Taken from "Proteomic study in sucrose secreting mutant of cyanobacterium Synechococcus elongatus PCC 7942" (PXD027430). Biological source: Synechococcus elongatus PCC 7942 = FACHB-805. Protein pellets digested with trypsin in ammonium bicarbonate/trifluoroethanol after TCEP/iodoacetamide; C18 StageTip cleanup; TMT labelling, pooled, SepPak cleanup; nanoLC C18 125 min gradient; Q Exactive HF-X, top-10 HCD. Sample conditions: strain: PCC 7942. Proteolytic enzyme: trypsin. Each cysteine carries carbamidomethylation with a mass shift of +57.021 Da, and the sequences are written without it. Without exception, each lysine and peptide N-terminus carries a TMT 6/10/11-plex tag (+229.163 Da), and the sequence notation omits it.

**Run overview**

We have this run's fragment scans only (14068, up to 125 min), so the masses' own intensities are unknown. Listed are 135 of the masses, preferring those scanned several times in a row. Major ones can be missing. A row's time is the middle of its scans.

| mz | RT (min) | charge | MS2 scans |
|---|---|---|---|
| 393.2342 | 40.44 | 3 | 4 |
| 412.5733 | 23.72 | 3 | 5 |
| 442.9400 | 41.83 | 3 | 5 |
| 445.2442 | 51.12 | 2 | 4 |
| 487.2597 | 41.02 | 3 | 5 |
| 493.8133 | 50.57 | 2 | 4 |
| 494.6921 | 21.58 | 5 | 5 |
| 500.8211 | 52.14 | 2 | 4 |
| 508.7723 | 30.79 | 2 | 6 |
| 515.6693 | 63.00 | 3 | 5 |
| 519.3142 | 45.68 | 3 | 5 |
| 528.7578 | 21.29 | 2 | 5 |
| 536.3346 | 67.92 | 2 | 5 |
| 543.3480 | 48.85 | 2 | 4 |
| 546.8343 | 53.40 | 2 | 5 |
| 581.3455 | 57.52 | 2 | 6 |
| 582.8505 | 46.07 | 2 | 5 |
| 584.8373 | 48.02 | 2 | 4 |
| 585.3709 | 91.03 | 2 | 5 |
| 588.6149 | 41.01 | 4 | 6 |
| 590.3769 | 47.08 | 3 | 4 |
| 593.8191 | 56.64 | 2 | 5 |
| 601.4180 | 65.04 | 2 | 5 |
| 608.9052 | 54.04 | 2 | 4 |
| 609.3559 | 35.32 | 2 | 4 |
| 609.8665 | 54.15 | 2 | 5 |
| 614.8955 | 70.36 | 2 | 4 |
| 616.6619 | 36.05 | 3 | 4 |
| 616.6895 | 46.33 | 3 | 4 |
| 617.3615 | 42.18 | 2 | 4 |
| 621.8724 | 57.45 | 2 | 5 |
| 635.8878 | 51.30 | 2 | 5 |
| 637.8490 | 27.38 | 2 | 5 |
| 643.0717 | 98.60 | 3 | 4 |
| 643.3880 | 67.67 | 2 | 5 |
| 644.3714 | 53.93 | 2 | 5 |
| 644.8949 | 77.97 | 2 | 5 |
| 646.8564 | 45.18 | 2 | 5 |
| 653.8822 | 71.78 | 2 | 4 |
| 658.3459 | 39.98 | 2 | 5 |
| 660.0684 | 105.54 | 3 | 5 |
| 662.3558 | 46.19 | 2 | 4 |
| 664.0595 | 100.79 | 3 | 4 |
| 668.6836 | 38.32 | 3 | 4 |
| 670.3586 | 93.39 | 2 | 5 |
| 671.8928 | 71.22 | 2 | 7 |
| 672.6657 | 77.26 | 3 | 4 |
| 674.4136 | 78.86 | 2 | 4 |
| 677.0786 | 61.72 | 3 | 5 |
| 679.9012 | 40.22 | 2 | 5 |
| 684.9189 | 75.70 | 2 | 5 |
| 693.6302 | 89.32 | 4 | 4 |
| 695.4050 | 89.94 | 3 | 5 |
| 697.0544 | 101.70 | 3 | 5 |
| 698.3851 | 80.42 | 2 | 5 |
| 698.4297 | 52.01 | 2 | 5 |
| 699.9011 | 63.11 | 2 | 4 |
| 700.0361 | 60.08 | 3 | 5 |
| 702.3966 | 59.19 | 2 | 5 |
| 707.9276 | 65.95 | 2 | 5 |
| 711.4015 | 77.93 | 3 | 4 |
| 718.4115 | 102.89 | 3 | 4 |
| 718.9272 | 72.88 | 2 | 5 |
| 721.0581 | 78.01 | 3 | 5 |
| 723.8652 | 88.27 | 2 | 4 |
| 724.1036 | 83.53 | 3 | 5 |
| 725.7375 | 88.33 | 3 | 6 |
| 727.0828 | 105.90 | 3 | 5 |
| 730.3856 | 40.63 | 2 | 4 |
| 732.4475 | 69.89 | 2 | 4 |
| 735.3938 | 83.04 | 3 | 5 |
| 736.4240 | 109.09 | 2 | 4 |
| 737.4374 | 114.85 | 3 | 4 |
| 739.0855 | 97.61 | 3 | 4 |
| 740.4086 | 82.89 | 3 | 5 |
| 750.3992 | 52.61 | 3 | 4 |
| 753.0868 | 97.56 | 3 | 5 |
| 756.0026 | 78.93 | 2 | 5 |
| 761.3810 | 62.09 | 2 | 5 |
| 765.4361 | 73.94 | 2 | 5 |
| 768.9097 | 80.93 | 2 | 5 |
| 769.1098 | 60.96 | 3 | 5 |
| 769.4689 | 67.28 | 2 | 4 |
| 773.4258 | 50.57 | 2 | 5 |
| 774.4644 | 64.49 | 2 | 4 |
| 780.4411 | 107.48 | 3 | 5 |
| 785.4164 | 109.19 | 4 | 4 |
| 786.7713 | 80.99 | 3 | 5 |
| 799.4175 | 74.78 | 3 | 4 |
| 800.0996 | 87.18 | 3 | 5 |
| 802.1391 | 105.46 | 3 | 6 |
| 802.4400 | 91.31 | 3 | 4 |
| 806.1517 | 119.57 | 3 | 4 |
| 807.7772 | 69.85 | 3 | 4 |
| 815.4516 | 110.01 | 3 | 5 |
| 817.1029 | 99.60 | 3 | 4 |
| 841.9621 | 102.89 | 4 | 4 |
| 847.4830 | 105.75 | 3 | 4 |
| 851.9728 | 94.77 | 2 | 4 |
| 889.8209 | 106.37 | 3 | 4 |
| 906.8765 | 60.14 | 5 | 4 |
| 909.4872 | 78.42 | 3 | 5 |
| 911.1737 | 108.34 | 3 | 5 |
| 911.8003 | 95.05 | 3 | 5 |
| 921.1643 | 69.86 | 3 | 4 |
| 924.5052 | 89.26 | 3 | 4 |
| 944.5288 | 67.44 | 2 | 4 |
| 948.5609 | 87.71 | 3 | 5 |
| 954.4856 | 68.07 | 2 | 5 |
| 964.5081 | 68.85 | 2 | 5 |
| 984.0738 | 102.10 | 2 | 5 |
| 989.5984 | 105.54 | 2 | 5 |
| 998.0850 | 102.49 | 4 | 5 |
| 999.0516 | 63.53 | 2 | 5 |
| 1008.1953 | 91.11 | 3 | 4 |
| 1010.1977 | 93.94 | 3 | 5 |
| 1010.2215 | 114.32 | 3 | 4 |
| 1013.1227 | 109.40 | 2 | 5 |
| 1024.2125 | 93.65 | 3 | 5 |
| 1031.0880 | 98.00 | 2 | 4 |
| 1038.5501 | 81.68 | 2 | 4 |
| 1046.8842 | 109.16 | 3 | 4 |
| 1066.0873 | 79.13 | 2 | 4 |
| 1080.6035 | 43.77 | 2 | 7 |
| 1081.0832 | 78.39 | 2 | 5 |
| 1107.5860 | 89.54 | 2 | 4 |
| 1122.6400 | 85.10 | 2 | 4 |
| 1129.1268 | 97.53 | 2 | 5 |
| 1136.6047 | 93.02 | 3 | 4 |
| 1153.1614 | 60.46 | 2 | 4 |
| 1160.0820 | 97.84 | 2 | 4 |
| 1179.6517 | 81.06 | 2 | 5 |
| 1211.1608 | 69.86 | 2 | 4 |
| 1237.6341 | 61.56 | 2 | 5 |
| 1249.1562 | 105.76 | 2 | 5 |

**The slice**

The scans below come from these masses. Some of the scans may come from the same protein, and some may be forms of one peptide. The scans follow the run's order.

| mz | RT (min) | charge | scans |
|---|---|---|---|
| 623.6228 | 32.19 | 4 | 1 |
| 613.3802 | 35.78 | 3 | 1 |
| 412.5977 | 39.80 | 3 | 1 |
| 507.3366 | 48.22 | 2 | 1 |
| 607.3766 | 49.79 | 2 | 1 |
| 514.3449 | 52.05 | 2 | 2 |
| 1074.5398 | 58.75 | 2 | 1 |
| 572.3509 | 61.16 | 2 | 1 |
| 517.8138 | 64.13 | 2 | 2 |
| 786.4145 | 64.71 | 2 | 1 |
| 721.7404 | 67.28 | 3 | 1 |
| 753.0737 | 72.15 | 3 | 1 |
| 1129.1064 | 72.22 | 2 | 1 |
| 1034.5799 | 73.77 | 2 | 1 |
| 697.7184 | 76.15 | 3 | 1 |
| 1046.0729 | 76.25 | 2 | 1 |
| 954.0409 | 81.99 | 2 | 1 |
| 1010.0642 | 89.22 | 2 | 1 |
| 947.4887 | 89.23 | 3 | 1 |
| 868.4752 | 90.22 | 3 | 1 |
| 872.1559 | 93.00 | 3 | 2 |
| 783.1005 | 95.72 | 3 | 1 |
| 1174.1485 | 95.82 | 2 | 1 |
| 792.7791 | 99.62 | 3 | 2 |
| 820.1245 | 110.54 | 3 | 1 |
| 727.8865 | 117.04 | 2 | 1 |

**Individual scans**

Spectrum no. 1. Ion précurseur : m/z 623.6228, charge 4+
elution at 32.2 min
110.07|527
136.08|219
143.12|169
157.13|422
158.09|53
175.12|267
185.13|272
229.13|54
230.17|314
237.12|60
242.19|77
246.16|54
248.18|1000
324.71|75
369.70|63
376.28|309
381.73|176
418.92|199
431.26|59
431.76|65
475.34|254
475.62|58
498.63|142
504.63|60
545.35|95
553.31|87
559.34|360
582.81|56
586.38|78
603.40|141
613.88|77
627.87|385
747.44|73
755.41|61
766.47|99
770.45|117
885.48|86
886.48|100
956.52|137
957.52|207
Ions assigned:
376.28 y1
475.34 y2
603.40 y3
766.47 y4
559.34 b8²⁺
627.87 b9²⁺
418.92 b9³⁺
475.62 b11³⁺
504.63 b12³⁺
586.38 y3-NH3
747.44 b12-H2O²⁺
110.07 imm H
136.08 imm Y
230.17 tag ion
Putative peptide: RRPPNPAVHVASLTYQVK
Confidence: 0.90
Alternative assignments: -

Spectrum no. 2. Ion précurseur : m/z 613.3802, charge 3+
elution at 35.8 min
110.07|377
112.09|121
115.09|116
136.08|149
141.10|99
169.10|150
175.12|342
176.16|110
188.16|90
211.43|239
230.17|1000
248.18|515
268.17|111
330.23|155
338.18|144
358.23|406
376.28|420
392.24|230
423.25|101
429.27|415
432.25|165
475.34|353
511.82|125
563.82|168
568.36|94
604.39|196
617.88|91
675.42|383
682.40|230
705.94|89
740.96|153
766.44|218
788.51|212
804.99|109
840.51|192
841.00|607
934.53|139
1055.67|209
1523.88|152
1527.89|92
Ions assigned:
376.28 y1
475.34 y2
604.39 y3
675.42 y4
788.51 y5
1055.67 y8
740.96 y12²⁺
358.23 b1
429.27 b2
392.24 b5²⁺
617.88 b10²⁺
682.40 b11²⁺
766.44 b5-NH3
432.25 b6-NH3²⁺
934.53 b7-NH3
330.23 a1
141.10 AP-CO internal
169.10 AP internal
268.17 PAV internal
112.09 imm R-NH3
230.17 tag ion
Putative peptide: QAPTRPAVIAEVK
Confidence: 0.99
Alternative assignments: -

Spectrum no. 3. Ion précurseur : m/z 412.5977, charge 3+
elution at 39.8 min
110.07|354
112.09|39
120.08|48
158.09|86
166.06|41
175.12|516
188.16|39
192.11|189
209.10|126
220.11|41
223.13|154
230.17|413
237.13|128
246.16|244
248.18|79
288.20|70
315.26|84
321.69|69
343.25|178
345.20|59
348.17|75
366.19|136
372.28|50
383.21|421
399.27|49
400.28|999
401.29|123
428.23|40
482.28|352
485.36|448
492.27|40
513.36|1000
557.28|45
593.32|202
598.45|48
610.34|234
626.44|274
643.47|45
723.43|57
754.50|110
Ions assigned:
175.12 y1
246.16 y2
383.21 y3
192.11 y3²⁺
482.28 y4
610.34 y5
723.43 y6
343.25 b1
400.28 b2
513.36 b3
626.44 b4
754.50 b5
158.09 y1-NH3
366.19 y3-NH3
593.32 y5-NH3
315.26 a1
372.28 a2
485.36 a3
598.45 a4
209.10 HA internal
237.13 VH internal
110.07 imm H
112.09 imm R-NH3
230.17 tag ion
Putative peptide: LGILQVHAR
Confidence: 0.99
Alternative assignments: -

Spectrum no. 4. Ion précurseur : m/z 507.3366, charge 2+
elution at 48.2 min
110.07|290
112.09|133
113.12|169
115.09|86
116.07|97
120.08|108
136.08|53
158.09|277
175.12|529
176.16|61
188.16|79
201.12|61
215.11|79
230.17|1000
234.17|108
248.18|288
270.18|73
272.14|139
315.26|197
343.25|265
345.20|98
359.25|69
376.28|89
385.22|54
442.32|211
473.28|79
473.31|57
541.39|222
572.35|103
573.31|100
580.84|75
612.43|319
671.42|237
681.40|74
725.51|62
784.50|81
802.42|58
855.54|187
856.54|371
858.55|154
Ions assigned:
175.12 y1
473.28 y5
572.35 y6
671.42 y7
343.25 b1
442.32 b2
541.39 b3
612.43 b4
725.51 b5
158.09 y1-NH3
215.11 y2-NH3
272.14 y3-NH3
385.22 y4-NH3
315.26 a1
270.18 VVA internal
112.09 imm R-NH3
230.17 tag ion
Putative peptide: IVVALGGR
Confidence: 0.99
Alternative assignments: -

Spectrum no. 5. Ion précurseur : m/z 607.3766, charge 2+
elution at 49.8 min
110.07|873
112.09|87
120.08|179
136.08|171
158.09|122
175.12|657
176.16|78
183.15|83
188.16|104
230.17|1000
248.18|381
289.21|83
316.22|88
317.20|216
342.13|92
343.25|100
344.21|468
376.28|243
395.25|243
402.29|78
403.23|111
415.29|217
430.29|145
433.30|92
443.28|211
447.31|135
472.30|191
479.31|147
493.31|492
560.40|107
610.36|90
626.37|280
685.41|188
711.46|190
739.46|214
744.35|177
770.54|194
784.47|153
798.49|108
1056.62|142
Ions assigned:
175.12 y1
344.21 y6²⁺
784.47 y7
317.20 b1
430.29 b2
685.41 b5
798.49 b6
158.09 y1-NH3
289.21 a1
402.29 a2
112.09 imm R-NH3
230.17 tag ion
Putative peptide: SLPTGILQR
Confidence: 0.99
Alternative assignments: -

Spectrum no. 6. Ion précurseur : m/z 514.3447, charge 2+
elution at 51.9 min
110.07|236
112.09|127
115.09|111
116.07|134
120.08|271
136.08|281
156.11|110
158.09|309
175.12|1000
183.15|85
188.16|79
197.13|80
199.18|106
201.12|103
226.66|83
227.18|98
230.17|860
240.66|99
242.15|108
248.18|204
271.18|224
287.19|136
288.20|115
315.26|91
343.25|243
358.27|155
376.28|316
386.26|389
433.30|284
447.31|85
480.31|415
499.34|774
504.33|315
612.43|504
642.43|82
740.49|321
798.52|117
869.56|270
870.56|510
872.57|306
Ions assigned:
175.12 y1
288.20 y2
642.43 y5
287.19 b1
386.26 b2
499.34 b3
612.43 b4
740.49 b5
158.09 y1-NH3
271.18 y2-NH3
358.27 a2
112.09 imm R-NH3
230.17 tag ion
Putative peptide: GVLLQLR
Confidence: 0.99
Alternative assignments: -

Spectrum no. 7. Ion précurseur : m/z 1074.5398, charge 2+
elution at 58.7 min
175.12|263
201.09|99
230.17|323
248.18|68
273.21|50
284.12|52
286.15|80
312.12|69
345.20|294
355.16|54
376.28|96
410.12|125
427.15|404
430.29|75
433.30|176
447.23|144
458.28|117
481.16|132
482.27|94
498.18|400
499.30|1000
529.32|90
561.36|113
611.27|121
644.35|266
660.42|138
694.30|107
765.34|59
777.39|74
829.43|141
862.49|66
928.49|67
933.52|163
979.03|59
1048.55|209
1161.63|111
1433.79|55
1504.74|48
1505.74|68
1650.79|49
Ions assigned:
175.12 y1
499.30 y4
777.39 y6
1504.74 y13
345.20 b1
458.28 b2
529.32 b3
644.35 b4
829.43 b6
928.49 b7
286.15 y2-NH3
482.27 y4-NH3
430.29 a2
230.17 tag ion
1505.74 y13 M+1
Putative peptide: DIADGQVQSIDYDPVQR
Confidence: 0.99
Alternative assignments: -

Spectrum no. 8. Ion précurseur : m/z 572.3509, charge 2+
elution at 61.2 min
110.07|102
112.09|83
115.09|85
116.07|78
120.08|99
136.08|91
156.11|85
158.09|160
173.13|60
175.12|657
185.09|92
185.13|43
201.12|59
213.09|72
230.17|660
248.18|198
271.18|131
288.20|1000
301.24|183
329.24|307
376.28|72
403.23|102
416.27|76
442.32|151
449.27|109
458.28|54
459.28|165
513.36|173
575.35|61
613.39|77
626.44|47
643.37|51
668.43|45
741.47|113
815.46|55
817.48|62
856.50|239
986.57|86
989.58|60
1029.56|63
Ions assigned:
175.12 y1
288.20 y2
403.23 y3
815.46 y7
329.24 b1
442.32 b2
513.36 b3
626.44 b4
741.47 b5
856.50 b6
158.09 y1-NH3
271.18 y2-NH3
301.24 a1
185.13 LA internal
112.09 imm R-NH3
230.17 tag ion
Putative peptide: VLALDDLR
Confidence: 0.99
Alternative assignments: -

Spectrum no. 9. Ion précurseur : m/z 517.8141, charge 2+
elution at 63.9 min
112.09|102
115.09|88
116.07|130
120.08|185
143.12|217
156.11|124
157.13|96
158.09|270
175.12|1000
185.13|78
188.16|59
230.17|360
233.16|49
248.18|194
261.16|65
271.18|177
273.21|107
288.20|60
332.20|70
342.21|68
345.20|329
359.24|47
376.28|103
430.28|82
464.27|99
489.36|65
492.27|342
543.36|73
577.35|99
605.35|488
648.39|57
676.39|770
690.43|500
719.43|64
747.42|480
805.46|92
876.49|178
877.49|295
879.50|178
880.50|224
Ions assigned:
175.12 y1
288.20 y2
359.24 y3
430.28 y4
543.36 y5
690.43 y6
345.20 b1
492.27 b2
605.35 b3
676.39 b4
747.42 b5
158.09 y1-NH3
271.18 y2-NH3
342.21 y3-NH3
464.27 a2
577.35 a3
648.39 a4
719.43 a5
157.13 LA-CO internal
185.13 LA internal
233.16 FL-CO internal
261.16 FL internal
332.20 FLA internal
112.09 imm R-NH3
120.08 imm F
230.17 tag ion
Putative peptide: DFLAALR
Confidence: 0.99
Alternative assignments: -

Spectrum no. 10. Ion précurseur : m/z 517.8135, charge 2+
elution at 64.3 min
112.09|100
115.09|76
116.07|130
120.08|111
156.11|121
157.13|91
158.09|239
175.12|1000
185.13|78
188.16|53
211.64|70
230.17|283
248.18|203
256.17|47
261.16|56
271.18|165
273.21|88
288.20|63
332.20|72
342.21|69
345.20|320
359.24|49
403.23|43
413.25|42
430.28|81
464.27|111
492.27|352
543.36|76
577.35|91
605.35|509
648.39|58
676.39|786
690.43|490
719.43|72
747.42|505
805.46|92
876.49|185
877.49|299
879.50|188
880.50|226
Same precursor as scan 9 and at about the same time. Shared peaks include scan 9's b4, b5, y1, y2, y3, y4, y5 and y6.
Ions assigned:
175.12 y1
288.20 y2
359.24 y3
430.28 y4
543.36 y5
690.43 y6
345.20 b1
492.27 b2
605.35 b3
676.39 b4
747.42 b5
158.09 y1-NH3
271.18 y2-NH3
342.21 y3-NH3
413.25 y4-NH3
464.27 a2
577.35 a3
648.39 a4
719.43 a5
157.13 LA-CO internal
185.13 LA internal
256.17 LAA internal
261.16 FL internal
332.20 FLA internal
403.23 FLAA internal
112.09 imm R-NH3
120.08 imm F
230.17 tag ion
Putative peptide: DFLAALR
Confidence: 0.99
Alternative assignments: -

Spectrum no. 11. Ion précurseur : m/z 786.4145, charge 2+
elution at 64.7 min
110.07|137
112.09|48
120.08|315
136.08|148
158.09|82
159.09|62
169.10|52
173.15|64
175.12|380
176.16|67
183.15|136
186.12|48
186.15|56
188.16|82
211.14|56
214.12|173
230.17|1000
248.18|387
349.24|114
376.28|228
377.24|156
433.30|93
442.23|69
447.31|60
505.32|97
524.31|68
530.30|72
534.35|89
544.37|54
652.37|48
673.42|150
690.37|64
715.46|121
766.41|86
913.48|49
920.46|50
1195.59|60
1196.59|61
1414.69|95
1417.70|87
Ions assigned:
175.12 y1
530.30 y4
920.46 y8
1195.59 y10
377.24 b1
524.31 b2
652.37 b3
766.41 b5
913.48 b6
158.09 y1-NH3
349.24 a1
112.09 imm R-NH3
120.08 imm F
230.17 tag ion
1196.59 y10 M+1
Putative peptide: FFQGGFENLQR
Confidence: 0.99
Alternative assignments: -

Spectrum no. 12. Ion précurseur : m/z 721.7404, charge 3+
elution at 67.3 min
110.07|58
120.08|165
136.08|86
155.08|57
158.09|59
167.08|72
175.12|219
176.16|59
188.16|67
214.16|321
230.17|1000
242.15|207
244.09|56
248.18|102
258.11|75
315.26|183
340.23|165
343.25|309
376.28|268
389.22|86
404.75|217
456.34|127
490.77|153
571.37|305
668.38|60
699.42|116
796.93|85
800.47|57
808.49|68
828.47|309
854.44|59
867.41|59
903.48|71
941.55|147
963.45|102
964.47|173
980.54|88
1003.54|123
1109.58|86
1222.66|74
Ions assigned:
376.28 y1
340.23 y3²⁺
808.49 y4
404.75 y4²⁺
980.54 y6
490.77 y6²⁺
1109.58 y7
1222.66 y8
668.38 y9²⁺
796.93 y11²⁺
854.44 y12²⁺
343.25 b1
456.34 b2
571.37 b3
699.42 b4
828.47 b5
941.55 b6
315.26 a1
800.47 a5
244.09 DQ internal
258.11 QE internal
120.08 imm F
230.17 tag ion
Putative peptide: LIDQELIEGDEFRK
Confidence: 0.99
Alternative assignments: -

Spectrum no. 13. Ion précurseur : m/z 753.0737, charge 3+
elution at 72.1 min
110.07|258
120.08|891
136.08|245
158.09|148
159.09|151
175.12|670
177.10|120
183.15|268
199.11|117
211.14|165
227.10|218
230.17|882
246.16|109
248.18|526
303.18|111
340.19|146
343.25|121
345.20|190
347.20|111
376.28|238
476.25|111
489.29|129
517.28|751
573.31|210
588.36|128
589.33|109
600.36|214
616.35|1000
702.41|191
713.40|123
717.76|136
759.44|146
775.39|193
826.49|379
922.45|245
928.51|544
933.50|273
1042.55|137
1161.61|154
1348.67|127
Ions assigned:
175.12 y1
246.16 y2
347.20 y3
476.25 y4
589.33 y5
702.41 y6
928.51 y8
1042.55 y9
517.28 b3
616.35 b4
713.40 b5
826.49 b6
158.09 y1-NH3
489.29 a3
588.36 a4
183.15 PL-CO internal
199.11 PE-CO internal
211.14 PL internal
227.10 PE internal
340.19 PEL internal
120.08 imm F
230.17 tag ion
Putative peptide: SAEVPLFNQNPELIETAR
Confidence: 0.99
Alternative assignments: -
Another precursor seems to contribute: DLDAMFPAAVAR [z=2] - b3 573.31, b5 775.39, b6 922.45, y9 933.50, y11 1161.61

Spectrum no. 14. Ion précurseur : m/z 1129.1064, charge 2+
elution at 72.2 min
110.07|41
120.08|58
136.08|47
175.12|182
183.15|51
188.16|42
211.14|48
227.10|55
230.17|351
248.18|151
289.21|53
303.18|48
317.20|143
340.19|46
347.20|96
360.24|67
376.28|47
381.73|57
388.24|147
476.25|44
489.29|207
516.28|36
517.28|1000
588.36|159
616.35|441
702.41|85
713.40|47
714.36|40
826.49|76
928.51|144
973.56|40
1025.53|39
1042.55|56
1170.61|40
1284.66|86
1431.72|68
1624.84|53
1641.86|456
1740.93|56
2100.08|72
Same neutral mass as scan 13, at another charge and at about the same time. Recurring here: that scan's b5, b6, y1, y3, y4, y6, y8 and y9.
Ions assigned:
175.12 y1
347.20 y3
476.25 y4
702.41 y6
928.51 y8
1042.55 y9
1170.61 y10
1284.66 y11
1431.72 y12
1641.86 y14
1740.93 y15
317.20 b1
388.24 b2
517.28 b3
616.35 b4
713.40 b5
826.49 b6
973.56 b7
1025.53 y9-NH3
1624.84 y14-NH3
289.21 a1
360.24 a2
489.29 a3
588.36 a4
183.15 PL-CO internal
211.14 PL internal
227.10 PE internal
340.19 PEL internal
714.36 PLFNQN internal
120.08 imm F
230.17 tag ion
Putative peptide: SAEVPLFNQNPELIETAR
Confidence: 0.99
Alternative assignments: -

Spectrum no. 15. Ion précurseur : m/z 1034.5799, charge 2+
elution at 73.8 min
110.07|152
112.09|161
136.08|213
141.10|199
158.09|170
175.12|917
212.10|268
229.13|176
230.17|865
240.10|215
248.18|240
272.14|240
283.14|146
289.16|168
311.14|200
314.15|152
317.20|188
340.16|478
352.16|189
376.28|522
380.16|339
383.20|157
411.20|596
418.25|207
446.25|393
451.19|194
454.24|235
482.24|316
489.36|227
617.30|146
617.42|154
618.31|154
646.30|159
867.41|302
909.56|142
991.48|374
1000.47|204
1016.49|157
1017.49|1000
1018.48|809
Ions assigned:
376.28 y1
489.36 y2
909.56 y6
317.20 b1
446.25 b2
418.25 a2
136.08 imm Y
230.17 tag ion
Putative peptide: SEPTTVSLDYSGLLK
Confidence: 0.90
Alternative assignments: -

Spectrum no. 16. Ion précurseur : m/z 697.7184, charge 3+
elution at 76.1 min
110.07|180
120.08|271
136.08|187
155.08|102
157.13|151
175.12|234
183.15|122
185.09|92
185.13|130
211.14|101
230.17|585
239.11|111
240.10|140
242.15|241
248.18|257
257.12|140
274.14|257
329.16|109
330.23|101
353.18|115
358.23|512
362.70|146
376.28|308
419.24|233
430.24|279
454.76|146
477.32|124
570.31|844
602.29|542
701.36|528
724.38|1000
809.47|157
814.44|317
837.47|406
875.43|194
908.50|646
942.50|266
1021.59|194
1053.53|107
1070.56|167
Ions assigned:
274.14 y3
430.24 y4
602.29 y6
701.36 y7
814.44 y8
942.50 y9
1070.56 y10
358.23 b1
570.31 b3
724.38 b5
837.47 b6
908.50 b7
1021.59 b8
1053.53 y10-NH3
330.23 a1
809.47 a6
155.08 PG internal
157.13 LA-CO internal
185.09 PS internal
185.13 LA internal
242.15 LQ internal
257.12 QQ internal
329.16 GDR internal
230.17 tag ion
Putative peptide: QPDPGLALQQLVGDRPSA
Confidence: 0.99
Alternative assignments: -

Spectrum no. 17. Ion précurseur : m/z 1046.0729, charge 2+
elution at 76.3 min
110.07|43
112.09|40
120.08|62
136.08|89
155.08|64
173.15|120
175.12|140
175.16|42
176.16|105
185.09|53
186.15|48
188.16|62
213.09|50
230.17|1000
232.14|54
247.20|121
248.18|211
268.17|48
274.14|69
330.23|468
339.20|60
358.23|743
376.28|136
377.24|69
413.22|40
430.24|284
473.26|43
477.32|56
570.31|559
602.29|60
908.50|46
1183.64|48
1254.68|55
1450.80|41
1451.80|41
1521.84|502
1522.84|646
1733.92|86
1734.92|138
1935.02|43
The same neutral mass as scan 16, at another charge and at about the same time. The peaks in common include scan 16's b1, b3, b7, y3, y4 and y6.
Ions assigned:
274.14 y3
430.24 y4
602.29 y6
1183.64 y11
1254.68 y12
1521.84 y15
1733.92 y17
358.23 b1
570.31 b3
908.50 b7
413.22 y4-NH3
330.23 a1
155.08 PG internal
185.09 PS internal
213.09 PD internal
268.17 PGL internal
339.20 PGLA internal
112.09 imm R-NH3
230.17 tag ion
1522.84 y15 M+1
1734.92 y17 M+1
Putative peptide: QPDPGLALQQLVGDRPSA
Confidence: 0.90
Alternative assignments: -

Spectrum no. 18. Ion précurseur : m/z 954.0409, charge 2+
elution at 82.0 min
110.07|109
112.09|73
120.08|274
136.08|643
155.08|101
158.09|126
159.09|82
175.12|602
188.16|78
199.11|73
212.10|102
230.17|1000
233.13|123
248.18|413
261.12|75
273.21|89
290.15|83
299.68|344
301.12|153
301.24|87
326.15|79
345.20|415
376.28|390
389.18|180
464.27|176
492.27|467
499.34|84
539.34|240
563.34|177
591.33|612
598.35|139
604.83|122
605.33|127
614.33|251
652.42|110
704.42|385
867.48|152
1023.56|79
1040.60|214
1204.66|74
Ions assigned:
376.28 y1
539.34 y2
652.42 y3
1040.60 y6
345.20 b1
492.27 b2
591.33 b3
704.42 b4
867.48 b5
1023.56 y6-NH3
464.27 a2
563.34 a3
233.13 YP-CO internal
261.12 YP internal
389.18 PYQ internal
120.08 imm F
136.08 imm Y
230.17 tag ion
Putative peptide: DFVIYPYQIYK
Confidence: 0.99
Alternative assignments: -

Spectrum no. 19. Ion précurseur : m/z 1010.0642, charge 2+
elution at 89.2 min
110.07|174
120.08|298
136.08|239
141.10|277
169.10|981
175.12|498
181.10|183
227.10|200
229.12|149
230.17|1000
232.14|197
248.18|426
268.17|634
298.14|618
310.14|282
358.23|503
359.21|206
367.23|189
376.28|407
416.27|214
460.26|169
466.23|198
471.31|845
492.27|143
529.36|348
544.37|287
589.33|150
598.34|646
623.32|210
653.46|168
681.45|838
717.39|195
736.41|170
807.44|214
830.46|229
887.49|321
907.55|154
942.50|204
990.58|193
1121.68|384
Ions assigned:
358.23 b1
471.31 b2
681.45 b4
907.55 b6
1121.68 b8
990.58 b7-H2O
653.46 a4
268.17 PAV internal
298.14 PAE internal
367.23 PAVV internal
466.23 PAEPA internal
230.17 tag ion
Putative peptide: QLPLPETIPAEPAVVES
Confidence: 0.70
Alternative assignments: ETYLALGVPGASVAEGVR at M+1 (0.15)
More than one peptide fits the precursor and some of the fragments.

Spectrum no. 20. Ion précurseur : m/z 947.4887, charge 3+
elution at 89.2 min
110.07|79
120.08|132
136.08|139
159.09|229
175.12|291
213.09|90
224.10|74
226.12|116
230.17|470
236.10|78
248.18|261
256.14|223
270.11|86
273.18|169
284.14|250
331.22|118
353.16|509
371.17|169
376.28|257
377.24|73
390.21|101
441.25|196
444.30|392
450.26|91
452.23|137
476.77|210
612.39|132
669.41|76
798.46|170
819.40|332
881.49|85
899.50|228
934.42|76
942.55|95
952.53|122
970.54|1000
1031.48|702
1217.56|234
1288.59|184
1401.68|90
Ions assigned:
175.12 y1
390.21 y3
819.40 y7
934.42 y8
1031.48 y9
1217.56 y10
1288.59 y11
1401.68 y12
331.22 b1
444.30 b2
612.39 b4
669.41 b5
798.46 b6
899.50 b7
970.54 b8
881.49 b7-H2O
952.53 b8-H2O
213.09 PD internal
226.12 PAG internal
256.14 PW-CO internal
284.14 PW internal
353.16 PWS-H2O internal
371.17 PWS internal
159.09 imm W
230.17 tag ion
Putative peptide: TIPAGETAPWSVLAWPDTQAETNR
Confidence: 0.99
Alternative assignments: -

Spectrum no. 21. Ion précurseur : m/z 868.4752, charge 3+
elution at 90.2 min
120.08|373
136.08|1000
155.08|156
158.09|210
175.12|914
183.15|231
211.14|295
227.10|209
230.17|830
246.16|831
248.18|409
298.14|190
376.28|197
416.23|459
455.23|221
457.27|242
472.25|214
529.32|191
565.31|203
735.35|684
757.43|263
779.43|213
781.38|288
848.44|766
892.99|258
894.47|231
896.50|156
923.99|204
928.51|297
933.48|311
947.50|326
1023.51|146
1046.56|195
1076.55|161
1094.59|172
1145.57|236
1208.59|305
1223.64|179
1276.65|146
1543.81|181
Ions assigned:
175.12 y1
246.16 y2
472.25 y4
933.48 y9
1046.56 y10
1276.65 y12
1543.81 y15
923.99 y17²⁺
1094.59 y20²⁺
416.23 b2
529.32 b3
757.43 b5
457.27 b6²⁺
779.43 b12²⁺
892.99 b15²⁺
928.51 b16²⁺
158.09 y1-NH3
455.23 y4-NH3
896.50 b6-NH3
155.08 PG internal
227.10 PE internal
298.14 PEA internal
120.08 imm F
136.08 imm Y
230.17 tag ion
Putative peptide: ADLLDRFPGITELGGALYPEAR
Confidence: 0.99
Alternative assignments: -
Another precursor seems to contribute: QFDDLVESYAGQELSEYNLR [z=3] - y4 565.31, b4 735.35, y6 781.38, b5 848.44, y7 894.47, b6 947.50, y8 1023.51, b7 1076.55, y10 1208.59

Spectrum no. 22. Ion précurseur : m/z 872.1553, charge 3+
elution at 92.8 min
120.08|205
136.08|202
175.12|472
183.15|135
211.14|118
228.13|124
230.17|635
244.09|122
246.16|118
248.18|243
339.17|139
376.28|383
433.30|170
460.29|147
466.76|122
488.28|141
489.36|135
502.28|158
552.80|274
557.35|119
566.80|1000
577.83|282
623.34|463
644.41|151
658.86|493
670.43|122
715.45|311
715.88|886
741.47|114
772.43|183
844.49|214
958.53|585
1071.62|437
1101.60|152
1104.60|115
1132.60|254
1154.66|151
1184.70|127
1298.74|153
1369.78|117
Ions assigned:
175.12 y1
246.16 y2
460.29 y4
644.41 y6
715.45 y7
844.49 y8
958.53 y9
1071.62 y10
1184.70 y11
1298.74 y12
1369.78 y13
466.76 b7²⁺
502.28 b8²⁺
1132.60 b9
566.80 b9²⁺
623.34 b10²⁺
658.86 b11²⁺
715.88 b12²⁺
772.43 b13²⁺
1104.60 a9
228.13 NL internal
244.09 NE internal
120.08 imm F
230.17 tag ion
Putative peptide: RTPGFSGAELANLLNEAAILTAR
Confidence: 0.99
Alternative assignments: -

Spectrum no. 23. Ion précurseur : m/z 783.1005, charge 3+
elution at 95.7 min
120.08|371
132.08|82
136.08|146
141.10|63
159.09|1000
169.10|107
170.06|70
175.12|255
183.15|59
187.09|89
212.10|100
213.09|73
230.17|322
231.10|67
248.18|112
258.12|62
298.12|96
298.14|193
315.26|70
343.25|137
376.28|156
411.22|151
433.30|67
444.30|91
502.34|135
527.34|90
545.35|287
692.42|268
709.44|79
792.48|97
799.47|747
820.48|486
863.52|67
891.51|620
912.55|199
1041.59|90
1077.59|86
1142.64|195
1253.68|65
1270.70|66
Ions assigned:
175.12 y1
502.34 y4
799.47 y7
912.55 y8
1041.59 y9
1142.64 y10
1270.70 y11
343.25 b1
444.30 b2
545.35 b3
692.42 b4
820.48 b5
891.51 b6
1077.59 b7
1253.68 y11-NH3
527.34 b3-H2O
315.26 a1
792.48 a5
863.52 a6
141.10 PA-CO internal
169.10 PA internal
213.09 TE-H2O internal
231.10 TE internal
258.12 AW internal
298.14 PAE internal
411.22 EIPA internal
120.08 imm F
159.09 imm W
230.17 tag ion
Putative peptide: LTTFQAWQTEIPAELLTR
Confidence: 0.99
Alternative assignments: -

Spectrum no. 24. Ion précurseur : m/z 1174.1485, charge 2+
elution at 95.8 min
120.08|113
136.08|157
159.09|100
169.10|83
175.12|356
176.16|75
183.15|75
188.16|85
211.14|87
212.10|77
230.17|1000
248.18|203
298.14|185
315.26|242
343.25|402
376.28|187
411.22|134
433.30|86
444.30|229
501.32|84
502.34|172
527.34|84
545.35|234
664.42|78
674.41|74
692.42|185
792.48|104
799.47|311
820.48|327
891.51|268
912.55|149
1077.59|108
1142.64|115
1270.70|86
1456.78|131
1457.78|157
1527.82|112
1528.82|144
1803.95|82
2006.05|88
The same neutral mass as scan 23, at another charge and at about the same time. Shared peaks include that scan's b6, b7, y1, y4, y7, y8, y10 and y11.
Ions assigned:
175.12 y1
502.34 y4
799.47 y7
912.55 y8
1142.64 y10
1270.70 y11
1456.78 y12
1527.82 y13
343.25 b1
444.30 b2
545.35 b3
692.42 b4
820.48 b5
891.51 b6
1077.59 b7
527.34 b3-H2O
674.41 b4-H2O
315.26 a1
664.42 a4
792.48 a5
169.10 PA internal
183.15 IP-CO internal
211.14 IP internal
298.14 PAE internal
411.22 EIPA internal
120.08 imm F
159.09 imm W
230.17 tag ion
1457.78 y12 M+1
1528.82 y13 M+1
Putative peptide: LTTFQAWQTEIPAELLTR
Confidence: 0.99
Alternative assignments: -

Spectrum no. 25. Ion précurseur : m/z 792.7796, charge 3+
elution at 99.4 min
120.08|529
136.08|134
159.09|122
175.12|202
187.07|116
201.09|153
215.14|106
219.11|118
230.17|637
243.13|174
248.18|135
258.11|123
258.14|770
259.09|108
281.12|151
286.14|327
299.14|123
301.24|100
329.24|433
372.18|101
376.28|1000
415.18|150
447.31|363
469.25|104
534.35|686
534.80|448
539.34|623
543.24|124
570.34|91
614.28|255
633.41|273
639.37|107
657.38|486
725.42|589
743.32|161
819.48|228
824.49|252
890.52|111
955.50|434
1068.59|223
Ions assigned:
376.28 y1
539.34 y2
725.42 y3
824.49 y4
329.24 b1
570.34 b4
657.38 b5
955.50 b8
1068.59 b9
639.37 b5-H2O
301.24 a1
215.14 LE-CO internal
243.13 LE internal
259.09 EE internal
281.12 PSN-H2O internal
299.14 PSN internal
372.18 LEE internal
136.08 imm Y
159.09 imm W
230.17 tag ion
Putative peptide: VPGSSPSNILEEIVWYK
Confidence: 0.99
Alternative assignments: -

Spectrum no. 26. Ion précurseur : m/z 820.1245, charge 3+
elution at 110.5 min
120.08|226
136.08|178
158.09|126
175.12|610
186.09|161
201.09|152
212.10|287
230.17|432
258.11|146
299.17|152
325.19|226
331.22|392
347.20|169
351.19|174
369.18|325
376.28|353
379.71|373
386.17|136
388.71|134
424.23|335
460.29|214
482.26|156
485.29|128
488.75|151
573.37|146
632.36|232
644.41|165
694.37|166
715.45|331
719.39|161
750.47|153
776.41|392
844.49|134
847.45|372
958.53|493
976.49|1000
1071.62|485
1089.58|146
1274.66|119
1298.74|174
Compared with scan 22, this peptide measures about 156.09 Da lighter. The peaks in common include scan 22's y1, y4, y6, y7, y8, y9, y10 and y12. Moved by the same mass: that scan's b9 to 976.49 (b8 here).
Ions assigned:
175.12 y1
347.20 y3
460.29 y4
573.37 y5
644.41 y6
715.45 y7
844.49 y8
958.53 y9
1071.62 y10
1298.74 y12
331.22 b1
485.29 b3
632.36 b4
719.39 b5
776.41 b6
847.45 b7
976.49 b8
1089.58 b9
1274.66 b11
158.09 y1-NH3
186.09 AN internal
201.09 AE internal
258.11 GAE internal
299.17 LAN internal
386.17 NEAA internal
120.08 imm F
230.17 tag ion
Putative peptide: TPGFSGAELANLLNEAAILTAR
Confidence: 0.99
Alternative assignments: -

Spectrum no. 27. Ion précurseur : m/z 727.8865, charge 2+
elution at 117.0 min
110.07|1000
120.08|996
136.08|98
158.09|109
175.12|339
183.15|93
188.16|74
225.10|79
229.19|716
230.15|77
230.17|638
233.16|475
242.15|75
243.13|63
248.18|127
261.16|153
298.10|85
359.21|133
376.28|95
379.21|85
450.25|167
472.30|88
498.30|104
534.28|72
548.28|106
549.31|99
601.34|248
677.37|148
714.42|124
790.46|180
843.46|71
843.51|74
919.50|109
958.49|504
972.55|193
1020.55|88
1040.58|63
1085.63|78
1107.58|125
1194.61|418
Ions assigned: no assignments
Putative peptide: no peptide assigned
A peptide near this m/z would explain some peaks: EIELEDHIENTGVALIR [z=3] - y1 175.12, b2 472.30, b3 601.34, b4 714.42, b5 843.46, y8 843.51, b6 958.49, y9 972.55, y10 1085.63

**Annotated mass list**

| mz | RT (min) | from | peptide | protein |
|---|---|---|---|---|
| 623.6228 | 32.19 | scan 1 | RRPPNPAVHVASLTYQVK | trpC |
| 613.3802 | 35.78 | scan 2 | QAPTRPAVIAEVK | trpC |
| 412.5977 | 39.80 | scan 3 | LGILQVHAR | ftsH |
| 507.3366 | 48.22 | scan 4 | IVVALGGR | ftsH |
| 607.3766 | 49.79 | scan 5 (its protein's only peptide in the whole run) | SLPTGILQR | trmB (rests on one peptide) |
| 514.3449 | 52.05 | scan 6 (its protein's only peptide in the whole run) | GVLLQLR | Gamma-glutamylcyclotransferase AIG2-like domain-containing protein (Q31LW8) (rests on one peptide) |
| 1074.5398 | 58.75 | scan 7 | DIADGQVQSIDYDPVQR | ftsH |
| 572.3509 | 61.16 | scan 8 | VLALDDLR | trpC |
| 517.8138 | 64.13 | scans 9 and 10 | DFLAALR | trpC |
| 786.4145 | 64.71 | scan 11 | FFQGGFENLQR | trpC |
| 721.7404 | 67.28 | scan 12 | LIDQELIEGDEFRK | ftsH |
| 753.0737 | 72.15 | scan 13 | SAEVPLFNQNPELIETAR | ftsH |
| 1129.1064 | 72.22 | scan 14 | SAEVPLFNQNPELIETAR | ftsH |
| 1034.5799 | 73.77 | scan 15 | SEPTTVSLDYSGLLK | ftsH |
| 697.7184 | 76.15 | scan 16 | QPDPGLALQQLVGDRPSA | trpC |
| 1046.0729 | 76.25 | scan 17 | QPDPGLALQQLVGDRPSA | trpC |
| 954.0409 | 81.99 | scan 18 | DFVIYPYQIYK | trpC |
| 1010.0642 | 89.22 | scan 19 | QLPLPETIPAEPAVVES (uncertain) | Cytochrome oxidase d subunit I (Q31MC2), if the peptide is right |
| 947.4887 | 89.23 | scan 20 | TIPAGETAPWSVLAWPDTQAETNR | Cytochrome oxidase d subunit I (Q31MC2) |
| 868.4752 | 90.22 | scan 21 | ADLLDRFPGITELGGALYPEAR | Allophycocyanin alpha chain-like (Q31Q35) |
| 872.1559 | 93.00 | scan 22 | RTPGFSGAELANLLNEAAILTAR | ftsH |
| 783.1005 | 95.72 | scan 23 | LTTFQAWQTEIPAELLTR | Allophycocyanin alpha chain-like (Q31Q35) |
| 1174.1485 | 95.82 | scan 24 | LTTFQAWQTEIPAELLTR | Allophycocyanin alpha chain-like (Q31Q35) |
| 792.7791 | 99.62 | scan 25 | VPGSSPSNILEEIVWYK | trpC |
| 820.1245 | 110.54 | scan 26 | TPGFSGAELANLLNEAAILTAR | ftsH |
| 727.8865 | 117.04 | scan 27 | unknown | - |

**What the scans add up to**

- Scans 1, 2, 8, 9, 10, 11, 16, 17, 18 and 25: 8 peptides of Indole-3-glycerol phosphate synthase (trpC, Q8KPR4). These scans cover residues 5-39, 68-87, 125-135, 148-158, 206-213 and 278-295 of its 295 residues.
- Scans 3, 4, 7, 12, 13, 14, 15, 22 and 26: 8 peptides of ATP-dependent zinc metalloprotease FtsH (ftsH, Q31PJ1). These scans cover residues 40-71, 82-99, 344-352, 368-390, 485-492 and 597-610 of its 632 residues.
- Scans 21, 23 and 24: 2 peptides of Allophycocyanin alpha chain-like (Synpcc7942_0802, Q31Q35). These scans cover residues 16-33 and 81-102 of its 195 residues.